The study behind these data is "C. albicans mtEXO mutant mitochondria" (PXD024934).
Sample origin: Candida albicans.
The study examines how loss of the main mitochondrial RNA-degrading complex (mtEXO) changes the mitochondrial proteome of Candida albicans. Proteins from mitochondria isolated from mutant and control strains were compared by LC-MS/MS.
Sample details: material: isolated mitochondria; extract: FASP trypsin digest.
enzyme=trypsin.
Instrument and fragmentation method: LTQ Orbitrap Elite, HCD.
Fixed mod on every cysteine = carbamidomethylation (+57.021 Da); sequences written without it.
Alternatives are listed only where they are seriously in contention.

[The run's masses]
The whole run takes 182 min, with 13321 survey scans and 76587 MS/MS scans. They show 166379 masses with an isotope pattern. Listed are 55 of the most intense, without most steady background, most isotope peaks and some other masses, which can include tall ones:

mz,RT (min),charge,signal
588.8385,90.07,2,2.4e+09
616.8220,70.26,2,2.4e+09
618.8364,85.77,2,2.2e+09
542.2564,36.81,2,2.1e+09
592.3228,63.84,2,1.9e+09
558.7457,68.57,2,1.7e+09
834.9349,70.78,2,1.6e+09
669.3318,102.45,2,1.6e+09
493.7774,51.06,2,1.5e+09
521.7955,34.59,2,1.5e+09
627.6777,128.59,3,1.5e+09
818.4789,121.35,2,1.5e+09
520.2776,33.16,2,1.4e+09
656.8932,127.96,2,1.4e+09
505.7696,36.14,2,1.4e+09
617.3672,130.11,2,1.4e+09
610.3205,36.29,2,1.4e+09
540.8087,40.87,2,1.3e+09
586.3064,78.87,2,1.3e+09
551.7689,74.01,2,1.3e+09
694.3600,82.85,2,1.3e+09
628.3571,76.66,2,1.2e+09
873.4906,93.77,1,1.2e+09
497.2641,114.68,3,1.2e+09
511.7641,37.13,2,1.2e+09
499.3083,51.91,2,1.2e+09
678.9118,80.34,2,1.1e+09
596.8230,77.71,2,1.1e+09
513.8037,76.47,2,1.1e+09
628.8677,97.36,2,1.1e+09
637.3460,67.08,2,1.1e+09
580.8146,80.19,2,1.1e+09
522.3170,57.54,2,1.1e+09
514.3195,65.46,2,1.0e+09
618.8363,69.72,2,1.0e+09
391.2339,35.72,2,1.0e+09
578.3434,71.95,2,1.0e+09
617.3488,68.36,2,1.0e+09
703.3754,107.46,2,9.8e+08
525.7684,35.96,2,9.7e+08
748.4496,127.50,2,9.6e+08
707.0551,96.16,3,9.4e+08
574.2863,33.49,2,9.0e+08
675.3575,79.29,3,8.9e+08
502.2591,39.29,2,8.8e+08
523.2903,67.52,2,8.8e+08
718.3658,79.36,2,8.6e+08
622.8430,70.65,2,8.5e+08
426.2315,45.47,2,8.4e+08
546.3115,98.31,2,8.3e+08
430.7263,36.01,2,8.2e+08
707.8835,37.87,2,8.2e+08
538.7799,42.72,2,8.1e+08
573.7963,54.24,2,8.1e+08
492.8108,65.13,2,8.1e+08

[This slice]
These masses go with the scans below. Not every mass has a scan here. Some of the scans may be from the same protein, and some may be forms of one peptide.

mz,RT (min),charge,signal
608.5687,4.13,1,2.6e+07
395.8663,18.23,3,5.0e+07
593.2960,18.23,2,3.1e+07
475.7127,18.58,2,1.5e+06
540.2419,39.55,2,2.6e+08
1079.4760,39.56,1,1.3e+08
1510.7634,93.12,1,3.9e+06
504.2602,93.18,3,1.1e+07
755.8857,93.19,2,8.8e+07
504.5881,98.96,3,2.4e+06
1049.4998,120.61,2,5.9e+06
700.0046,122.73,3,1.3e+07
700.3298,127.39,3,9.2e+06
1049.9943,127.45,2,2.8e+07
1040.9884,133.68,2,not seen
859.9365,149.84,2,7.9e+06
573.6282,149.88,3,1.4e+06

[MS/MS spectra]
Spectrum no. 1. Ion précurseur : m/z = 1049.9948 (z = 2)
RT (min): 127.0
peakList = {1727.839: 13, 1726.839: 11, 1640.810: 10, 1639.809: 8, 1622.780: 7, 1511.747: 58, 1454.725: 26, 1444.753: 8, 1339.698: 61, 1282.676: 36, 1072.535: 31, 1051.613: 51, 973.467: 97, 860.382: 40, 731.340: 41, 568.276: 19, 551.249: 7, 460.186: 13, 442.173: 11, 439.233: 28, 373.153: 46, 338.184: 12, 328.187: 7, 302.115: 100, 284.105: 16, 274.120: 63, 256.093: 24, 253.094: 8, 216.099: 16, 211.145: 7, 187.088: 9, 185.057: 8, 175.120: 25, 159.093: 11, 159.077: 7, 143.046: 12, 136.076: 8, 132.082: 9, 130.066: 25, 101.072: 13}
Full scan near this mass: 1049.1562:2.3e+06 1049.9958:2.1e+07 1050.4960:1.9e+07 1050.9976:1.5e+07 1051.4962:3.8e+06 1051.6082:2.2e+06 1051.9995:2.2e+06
Putative IDs:
1. DWASQGN[+0.9840]GPLVLEYETYR (confidence 99%)
From: Pyruvate dehydrogenase E1 component subunit alpha (PDA1, Q5A0Z9)
Assignments: 175.120 = y1+, 338.184 = y2+, 439.233 = y3+, 568.276 = y4+, 731.340 = y5+, 860.382 = y6+, 973.467 = y7+, 1072.535 = y8+, 1282.676 = y10+, 1339.698 = y11+, 1454.725 = y12+, 1511.747 = y13+, 1639.809 = y14+, 1726.839 = y15+, 302.115 = b2+, 373.153 = b3+, 460.186 = b4+, 551.249 = y4-NH3+, 1622.780 = y14-NH3+, 284.105 = b2-H2O+, 442.173 = b4-H2O+, 274.120 = a2+, 159.077 = int AS, 211.145 = int PL, 216.099 = int SQ, 101.072 = imm(Q), 136.076 = imm(Y), 159.093 = imm(W), 1640.810 = y14+ isotope, 1727.839 = y15+ isotope

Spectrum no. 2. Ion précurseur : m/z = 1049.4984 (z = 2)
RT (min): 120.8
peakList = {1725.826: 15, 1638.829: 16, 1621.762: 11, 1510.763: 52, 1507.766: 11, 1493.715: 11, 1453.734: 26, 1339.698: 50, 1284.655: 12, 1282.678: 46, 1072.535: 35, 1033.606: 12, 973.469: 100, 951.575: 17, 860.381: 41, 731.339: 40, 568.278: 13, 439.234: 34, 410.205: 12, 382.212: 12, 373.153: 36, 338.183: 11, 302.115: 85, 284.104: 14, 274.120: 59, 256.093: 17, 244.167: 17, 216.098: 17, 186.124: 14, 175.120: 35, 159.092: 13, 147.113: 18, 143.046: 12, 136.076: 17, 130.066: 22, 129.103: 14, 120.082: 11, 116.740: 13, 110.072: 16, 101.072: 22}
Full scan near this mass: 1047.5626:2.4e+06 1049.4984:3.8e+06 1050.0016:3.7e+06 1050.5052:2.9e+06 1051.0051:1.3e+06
Compared with scan 1, the neutral mass is about 0.99 Da lighter. Shared peaks include that scan's y3+, y4+, y5+, y6+, y7+, y8+, y10+ and y11+. Moved by the same mass: scan 1's y12+ to 1453.734, y13+ to 1510.763, y14+ to 1638.829.
Putative IDs:
1. DWASQGNGPLVLEYETYR (confidence 99%)
From: Pyruvate dehydrogenase E1 component subunit alpha (PDA1, Q5A0Z9)
Assignments: 175.120 = y1+, 338.183 = y2+, 439.234 = y3+, 568.278 = y4+, 731.339 = y5+, 860.381 = y6+, 973.469 = y7+, 1072.535 = y8+, 1282.678 = y10+, 1339.698 = y11+, 1453.734 = y12+, 1510.763 = y13+, 1638.829 = y14+, 302.115 = b2+, 373.153 = b3+, 1493.715 = y13-NH3+, 284.104 = b2-H2O+, 274.120 = a2+, 216.098 = int SQ, 382.212 = int NGPL, 101.072 = imm(Q), 136.076 = imm(Y), 159.092 = imm(W)

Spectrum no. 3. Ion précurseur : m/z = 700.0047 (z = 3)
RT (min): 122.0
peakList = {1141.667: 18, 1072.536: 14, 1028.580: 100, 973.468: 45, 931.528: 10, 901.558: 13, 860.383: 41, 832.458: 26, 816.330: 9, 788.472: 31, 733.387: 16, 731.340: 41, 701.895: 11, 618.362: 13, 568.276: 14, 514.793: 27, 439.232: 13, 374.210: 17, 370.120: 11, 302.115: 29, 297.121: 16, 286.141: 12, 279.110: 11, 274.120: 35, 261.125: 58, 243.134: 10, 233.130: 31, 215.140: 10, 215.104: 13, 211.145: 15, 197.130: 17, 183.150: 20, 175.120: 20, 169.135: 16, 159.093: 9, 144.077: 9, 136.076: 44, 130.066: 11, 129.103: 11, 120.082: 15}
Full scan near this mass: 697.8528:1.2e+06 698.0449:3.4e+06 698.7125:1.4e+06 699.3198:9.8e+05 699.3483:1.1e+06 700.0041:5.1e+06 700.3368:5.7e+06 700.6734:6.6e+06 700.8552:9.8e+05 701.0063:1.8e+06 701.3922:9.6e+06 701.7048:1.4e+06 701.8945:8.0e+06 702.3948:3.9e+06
Same neutral mass as scan 2, at another charge. Shared peaks include that scan's b2+, y1+, y3+, y4+, y5+, y6+, y7+ and y8+.
Putative IDs:
1. DWASQGNGPLVLEYETYR (confidence 99%)
From: Pyruvate dehydrogenase E1 component subunit alpha (PDA1, Q5A0Z9)
Assignments: 175.120 = y1+, 439.232 = y3+, 568.276 = y4+, 731.340 = y5+, 860.383 = y6+, 973.468 = y7+, 1072.536 = y8+, 302.115 = b2+, 816.330 = b8+, 274.120 = a2+, 136.076 = imm(Y), 159.093 = imm(W)

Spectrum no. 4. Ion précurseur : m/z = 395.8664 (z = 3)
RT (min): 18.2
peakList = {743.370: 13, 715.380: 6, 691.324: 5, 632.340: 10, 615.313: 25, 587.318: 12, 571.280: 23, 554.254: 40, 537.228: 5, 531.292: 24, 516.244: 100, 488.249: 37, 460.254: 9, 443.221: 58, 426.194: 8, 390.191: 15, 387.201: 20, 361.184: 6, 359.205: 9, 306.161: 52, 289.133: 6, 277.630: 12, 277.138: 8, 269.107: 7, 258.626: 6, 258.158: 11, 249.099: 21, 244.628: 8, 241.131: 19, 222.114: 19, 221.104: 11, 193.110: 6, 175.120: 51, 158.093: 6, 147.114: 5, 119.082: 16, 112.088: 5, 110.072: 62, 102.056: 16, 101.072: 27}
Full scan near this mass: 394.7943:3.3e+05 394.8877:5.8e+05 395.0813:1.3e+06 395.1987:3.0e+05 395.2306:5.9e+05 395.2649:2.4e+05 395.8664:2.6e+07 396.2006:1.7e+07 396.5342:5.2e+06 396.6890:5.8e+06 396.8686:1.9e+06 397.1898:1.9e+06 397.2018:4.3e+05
Putative IDs:
1. TREEVQHMR (confidence 99%)
From: Pyruvate dehydrogenase E1 component subunit alpha (PDA1, Q5A0Z9)
Assignments: 175.120 = y1+, 306.161 = y2+, 443.221 = y3+, 222.114 = y3++, 571.280 = y4+, 258.158 = b2+, 387.201 = b3+, 516.244 = b4+, 258.626 = b4++, 615.313 = b5+, 743.370 = b6+, 158.093 = y1-NH3+, 289.133 = y2-NH3+, 426.194 = y3-NH3+, 554.254 = y4-NH3+, 277.630 = y4-NH3++, 241.131 = b2-NH3+, 359.205 = a3+, 488.249 = a4+, 587.318 = a5+, 715.380 = a6+, 390.191 = p-NH3+++, 269.107 = int HM, 101.072 = imm(Q), 102.056 = imm(E), 110.072 = imm(H), 112.088 = imm(R-NH3)

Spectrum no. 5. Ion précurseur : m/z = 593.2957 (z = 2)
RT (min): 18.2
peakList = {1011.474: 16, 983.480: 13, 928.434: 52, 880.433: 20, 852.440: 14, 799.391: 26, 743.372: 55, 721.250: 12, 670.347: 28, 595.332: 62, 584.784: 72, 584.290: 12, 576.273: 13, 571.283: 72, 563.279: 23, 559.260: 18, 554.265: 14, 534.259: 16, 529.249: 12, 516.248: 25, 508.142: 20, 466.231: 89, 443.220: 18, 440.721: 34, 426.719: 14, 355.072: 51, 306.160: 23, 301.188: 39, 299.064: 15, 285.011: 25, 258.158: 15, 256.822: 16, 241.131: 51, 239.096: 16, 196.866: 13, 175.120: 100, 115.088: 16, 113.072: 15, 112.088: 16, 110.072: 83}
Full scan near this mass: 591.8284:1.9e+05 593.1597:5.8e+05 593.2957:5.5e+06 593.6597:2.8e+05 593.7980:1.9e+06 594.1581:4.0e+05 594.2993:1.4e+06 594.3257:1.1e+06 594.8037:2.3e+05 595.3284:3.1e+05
Same neutral mass as scan 4, in a different charge state and at about the same time. The peaks in common include that scan's b2+, b4+, b6+, y1+, y2+, y3+ and y4+.
Putative IDs:
1. TREEVQHMR (confidence 99%)
From: Pyruvate dehydrogenase E1 component subunit alpha (PDA1, Q5A0Z9)
Assignments: 175.120 = y1+, 306.160 = y2+, 443.220 = y3+, 571.283 = y4+, 670.347 = y5+, 799.391 = y6+, 928.434 = y7+, 258.158 = b2+, 516.248 = b4+, 743.372 = b6+, 880.433 = b7+, 440.721 = b7++, 1011.474 = b8+, 534.259 = y8-NH3++, 241.131 = b2-NH3+, 852.440 = a7+, 983.480 = a8+, 584.290 = p-H2O++, 584.784 = p-NH3++, 110.072 = imm(H), 112.088 = imm(R-NH3)

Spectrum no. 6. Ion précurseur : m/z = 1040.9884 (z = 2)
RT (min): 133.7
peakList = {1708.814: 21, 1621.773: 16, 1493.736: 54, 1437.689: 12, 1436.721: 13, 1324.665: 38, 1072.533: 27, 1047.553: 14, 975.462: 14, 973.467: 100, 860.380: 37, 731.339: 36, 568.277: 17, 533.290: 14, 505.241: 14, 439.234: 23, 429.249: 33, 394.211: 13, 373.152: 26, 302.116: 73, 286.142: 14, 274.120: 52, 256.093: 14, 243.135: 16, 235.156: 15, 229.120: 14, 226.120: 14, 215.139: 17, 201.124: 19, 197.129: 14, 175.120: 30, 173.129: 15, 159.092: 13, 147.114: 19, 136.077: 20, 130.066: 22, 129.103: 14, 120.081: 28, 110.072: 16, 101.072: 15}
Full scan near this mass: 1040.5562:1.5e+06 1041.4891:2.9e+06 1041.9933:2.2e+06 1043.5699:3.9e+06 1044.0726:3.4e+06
Relative to scan 2, this peptide measures about 17.02 Da lighter. Recurring here: that scan's b3+, y1+, y3+, y4+, y5+, y6+, y7+ and y8+. Shifted by that mass: scan 2's y12+ to 1436.721, y13+ to 1493.736.
Putative IDs:
1. DWASQGN[-17.0265]GPLVLEYETYR (confidence 70%)
2. something unlisted (confidence 30%)
From: Pyruvate dehydrogenase E1 component subunit alpha (PDA1, Q5A0Z9), if the peptide is right
Assignments: 175.120 = y1+, 439.234 = y3+, 568.277 = y4+, 731.339 = y5+, 860.380 = y6+, 973.467 = y7+, 1072.533 = y8+, 1436.721 = y12+, 1493.736 = y13+, 1621.773 = y14+, 1708.814 = y15+, 302.116 = b2+, 373.152 = b3+, 274.120 = a2+, 215.139 = int LE-CO, 243.135 = int LE, 101.072 = imm(Q), 136.077 = imm(Y), 159.092 = imm(W)

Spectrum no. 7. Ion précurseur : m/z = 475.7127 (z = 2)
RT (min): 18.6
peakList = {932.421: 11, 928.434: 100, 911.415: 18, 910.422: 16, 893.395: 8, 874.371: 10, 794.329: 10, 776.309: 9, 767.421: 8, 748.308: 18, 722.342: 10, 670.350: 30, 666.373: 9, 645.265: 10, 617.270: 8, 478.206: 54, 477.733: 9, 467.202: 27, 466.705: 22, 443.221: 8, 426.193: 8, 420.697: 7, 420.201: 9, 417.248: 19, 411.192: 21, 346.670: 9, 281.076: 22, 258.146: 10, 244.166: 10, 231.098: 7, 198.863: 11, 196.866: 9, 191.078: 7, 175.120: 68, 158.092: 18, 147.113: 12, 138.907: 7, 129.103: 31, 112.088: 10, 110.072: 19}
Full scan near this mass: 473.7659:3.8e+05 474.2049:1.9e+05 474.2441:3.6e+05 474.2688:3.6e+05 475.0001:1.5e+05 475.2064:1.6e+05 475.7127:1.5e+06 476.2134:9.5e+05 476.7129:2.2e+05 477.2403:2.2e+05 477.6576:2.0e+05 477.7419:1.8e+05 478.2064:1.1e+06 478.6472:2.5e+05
Relative to scan 5, the neutral mass is about 235.17 Da lighter. Recurring here: that scan's y1+, y3+ and y5+. Shifted by that mass: that scan's b4+ to 281.076 (b2+ here), b7+ to 645.265 (b5+ here), b8+ to 776.309 (b6+ here).
Putative IDs:
1. EEVQHMR plus a sodium ion in place of a proton (+21.982 Da), site not determined (confidence 90%)
From: Pyruvate dehydrogenase E1 component subunit alpha (PDA1, Q5A0Z9)
Assignments: 175.120 = y1+, 443.221 = y3+, 670.350 = y5+, 281.076 = b2+, 645.265 = b5+, 776.309 = b6+, 158.092 = y1-NH3+, 426.193 = y3-NH3+, 617.270 = a5+, 748.308 = a6+, 466.705 = p-H2O++, 467.202 = p-NH3++, 110.072 = imm(H), 112.088 = imm(R-NH3)

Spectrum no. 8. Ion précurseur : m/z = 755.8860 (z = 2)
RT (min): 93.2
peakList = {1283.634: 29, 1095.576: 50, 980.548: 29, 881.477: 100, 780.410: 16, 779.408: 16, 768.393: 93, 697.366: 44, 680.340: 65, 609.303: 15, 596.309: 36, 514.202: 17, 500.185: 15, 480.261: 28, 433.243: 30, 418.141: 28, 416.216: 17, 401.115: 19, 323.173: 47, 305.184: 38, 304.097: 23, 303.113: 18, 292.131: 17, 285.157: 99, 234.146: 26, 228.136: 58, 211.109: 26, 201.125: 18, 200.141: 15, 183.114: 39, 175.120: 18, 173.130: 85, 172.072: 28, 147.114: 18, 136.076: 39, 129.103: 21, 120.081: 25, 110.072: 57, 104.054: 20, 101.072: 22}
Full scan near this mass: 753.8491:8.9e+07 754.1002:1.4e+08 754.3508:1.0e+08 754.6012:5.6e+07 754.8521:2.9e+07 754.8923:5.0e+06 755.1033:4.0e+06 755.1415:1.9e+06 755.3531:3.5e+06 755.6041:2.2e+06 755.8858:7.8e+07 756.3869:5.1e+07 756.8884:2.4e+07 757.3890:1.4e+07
Putative IDs:
1. INGMDVLATYQASK (confidence 99%)
From: Pyruvate dehydrogenase E1 component subunit alpha (PDA1, Q5A0Z9)
Assignments: 147.114 = y1+, 234.146 = y2+, 305.184 = y3+, 433.243 = y4+, 596.309 = y5+, 768.393 = y7+, 881.477 = y8+, 980.548 = y9+, 1095.576 = y10+, 1283.634 = y12+, 228.136 = b2+, 285.157 = b3+, 129.103 = y1-H2O+, 416.216 = y4-NH3+, 211.109 = b2-NH3+, 514.202 = b5-NH3+, 200.141 = a2+, 172.072 = int NG, 292.131 = int YQ, 303.113 = int NGM, 304.097 = int GMD, 418.141 = int NGMD, 101.072 = imm(Q), 104.054 = imm(M), 136.076 = imm(Y)

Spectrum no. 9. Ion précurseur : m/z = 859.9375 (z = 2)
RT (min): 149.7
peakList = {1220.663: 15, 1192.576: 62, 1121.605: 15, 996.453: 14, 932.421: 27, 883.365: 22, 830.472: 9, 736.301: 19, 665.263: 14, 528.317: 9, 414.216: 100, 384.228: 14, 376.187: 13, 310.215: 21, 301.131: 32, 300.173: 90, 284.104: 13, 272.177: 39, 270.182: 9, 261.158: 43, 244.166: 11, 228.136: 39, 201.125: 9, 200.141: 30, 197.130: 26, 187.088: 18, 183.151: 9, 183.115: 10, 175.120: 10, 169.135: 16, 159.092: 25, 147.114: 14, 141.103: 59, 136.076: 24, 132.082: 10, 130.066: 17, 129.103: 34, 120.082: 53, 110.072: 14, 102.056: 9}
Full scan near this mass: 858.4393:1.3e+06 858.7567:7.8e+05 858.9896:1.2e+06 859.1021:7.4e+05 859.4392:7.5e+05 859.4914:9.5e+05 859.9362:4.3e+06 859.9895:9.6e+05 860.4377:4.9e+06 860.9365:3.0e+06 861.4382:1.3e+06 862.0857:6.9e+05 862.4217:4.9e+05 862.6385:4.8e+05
Putative IDs:
1. LWNLPVIFACEN[+0.9840]NK (confidence 95%)
2. LWNLPVIFACENN[+0.9840]K (confidence 5%)
The fragments leave the site open.
From: Pyruvate dehydrogenase E1 component subunit alpha (PDA1, Q5A0Z9)
Assignments (first sequence): 147.114 = y1+, 261.158 = y2+, 376.187 = y3+, 665.263 = y5+, 736.301 = y6+, 883.365 = y7+, 996.453 = y8+, 1192.576 = y10+, 300.173 = b2+, 414.216 = b3+, 129.103 = y1-H2O+, 272.177 = a2+, 169.135 = int PV-CO, 197.130 = int PV, 200.141 = int NL-CO, 228.136 = int NL, 301.131 = int WN, 310.215 = int LPV, 102.056 = imm(E), 120.082 = imm(F), 159.092 = imm(W)

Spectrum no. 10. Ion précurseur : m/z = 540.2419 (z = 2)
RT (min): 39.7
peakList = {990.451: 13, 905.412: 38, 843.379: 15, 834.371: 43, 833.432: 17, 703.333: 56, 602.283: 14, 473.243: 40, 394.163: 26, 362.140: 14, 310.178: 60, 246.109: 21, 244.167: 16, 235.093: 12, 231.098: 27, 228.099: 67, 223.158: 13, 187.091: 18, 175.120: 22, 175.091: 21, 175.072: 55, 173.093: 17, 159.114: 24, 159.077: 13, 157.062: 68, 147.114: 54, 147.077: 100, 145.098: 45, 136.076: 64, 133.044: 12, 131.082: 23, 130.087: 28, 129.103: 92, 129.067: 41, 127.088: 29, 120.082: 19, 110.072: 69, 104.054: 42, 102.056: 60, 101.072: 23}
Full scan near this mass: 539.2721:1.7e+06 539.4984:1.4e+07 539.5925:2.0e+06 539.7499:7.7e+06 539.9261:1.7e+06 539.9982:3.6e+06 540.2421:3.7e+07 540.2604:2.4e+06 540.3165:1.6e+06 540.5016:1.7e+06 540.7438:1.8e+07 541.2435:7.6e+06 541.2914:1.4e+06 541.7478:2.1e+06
Putative IDs:
1. SSAMTEYYK (confidence 99%)
From: Pyruvate dehydrogenase E1 component subunit alpha (PDA1, Q5A0Z9)
Assignments: 147.114 = y1+, 310.178 = y2+, 473.243 = y3+, 602.283 = y4+, 703.333 = y5+, 834.371 = y6+, 905.412 = y7+, 175.072 = b2+, 246.109 = b3+, 129.103 = y1-H2O+, 130.087 = y1-NH3+, 157.062 = b2-H2O+, 228.099 = b3-H2O+, 147.077 = a2+, 131.082 = int SA-CO, 159.077 = int SA, 231.098 = int TE, 362.140 = int MTE, 394.163 = int TEY, 102.056 = imm(E), 104.054 = imm(M), 136.076 = imm(Y)

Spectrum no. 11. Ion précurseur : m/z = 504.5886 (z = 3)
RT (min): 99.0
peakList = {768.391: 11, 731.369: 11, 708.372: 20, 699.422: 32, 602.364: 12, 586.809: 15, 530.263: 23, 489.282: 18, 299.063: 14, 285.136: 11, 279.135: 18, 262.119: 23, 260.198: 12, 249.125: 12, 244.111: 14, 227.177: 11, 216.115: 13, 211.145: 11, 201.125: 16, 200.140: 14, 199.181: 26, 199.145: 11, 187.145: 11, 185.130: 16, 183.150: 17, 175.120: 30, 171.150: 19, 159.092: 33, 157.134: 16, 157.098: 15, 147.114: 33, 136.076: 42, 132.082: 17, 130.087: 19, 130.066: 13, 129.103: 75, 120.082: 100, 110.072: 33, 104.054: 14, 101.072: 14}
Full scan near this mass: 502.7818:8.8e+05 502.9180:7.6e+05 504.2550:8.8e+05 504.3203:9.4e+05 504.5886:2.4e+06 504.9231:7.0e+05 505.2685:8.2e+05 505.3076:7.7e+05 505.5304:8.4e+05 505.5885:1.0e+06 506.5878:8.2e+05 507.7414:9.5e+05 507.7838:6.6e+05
Putative IDs:
1. IN[+0.9840]GMDVLATYQASK (confidence 45%)
2. something unlisted (confidence 55%)
From: Pyruvate dehydrogenase E1 component subunit alpha (PDA1, Q5A0Z9), if the peptide is right
Assignments: 147.114 = y1+, 768.391 = y7+, 129.103 = y1-H2O+, 130.087 = y1-NH3+, 201.125 = a2+, 101.072 = imm(Q), 104.054 = imm(M), 136.076 = imm(Y)

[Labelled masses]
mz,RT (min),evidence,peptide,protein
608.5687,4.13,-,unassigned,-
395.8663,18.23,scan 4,TREEVQHMR,PDA1
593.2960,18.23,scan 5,TREEVQHMR,PDA1
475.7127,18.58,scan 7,"EEVQHMR, carrying a sodium ion in place of a proton (+21.982 Da) at an undetermined site",PDA1
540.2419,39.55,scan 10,SSAMTEYYK,PDA1
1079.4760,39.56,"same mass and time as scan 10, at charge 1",SSAMTEYYK,PDA1
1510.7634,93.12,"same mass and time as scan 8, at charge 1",INGMDVLATYQASK,PDA1
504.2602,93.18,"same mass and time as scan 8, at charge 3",INGMDVLATYQASK,PDA1
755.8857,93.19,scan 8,INGMDVLATYQASK,PDA1
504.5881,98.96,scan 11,IN[+0.9840]GMDVLATYQASK (only a guess),"PDA1, if the peptide is right"
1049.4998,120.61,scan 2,DWASQGNGPLVLEYETYR,PDA1
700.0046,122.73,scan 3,DWASQGNGPLVLEYETYR,PDA1
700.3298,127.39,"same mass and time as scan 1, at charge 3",DWASQGN[+0.9840]GPLVLEYETYR,PDA1
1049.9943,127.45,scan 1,DWASQGN[+0.9840]GPLVLEYETYR,PDA1
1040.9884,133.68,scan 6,DWASQGN[-17.0265]GPLVLEYETYR (uncertain),"PDA1, if the peptide is right"
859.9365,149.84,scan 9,LWNLPVIFACEN[+0.9840]NK (site uncertain),PDA1
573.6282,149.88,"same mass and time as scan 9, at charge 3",LWNLPVIFACEN[+0.9840]NK (site uncertain),PDA1

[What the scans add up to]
- Scans 1, 2, 3, 4, 5, 7, 8, 9 and 10: 6 peptides of Pyruvate dehydrogenase E1 component subunit alpha (PDA1, Q5A0Z9). These scans cover residues 213-226, 236-244, 254-267, 271-288 and 303-311 of its 401 residues. Scans 6 and 11 may belong here too.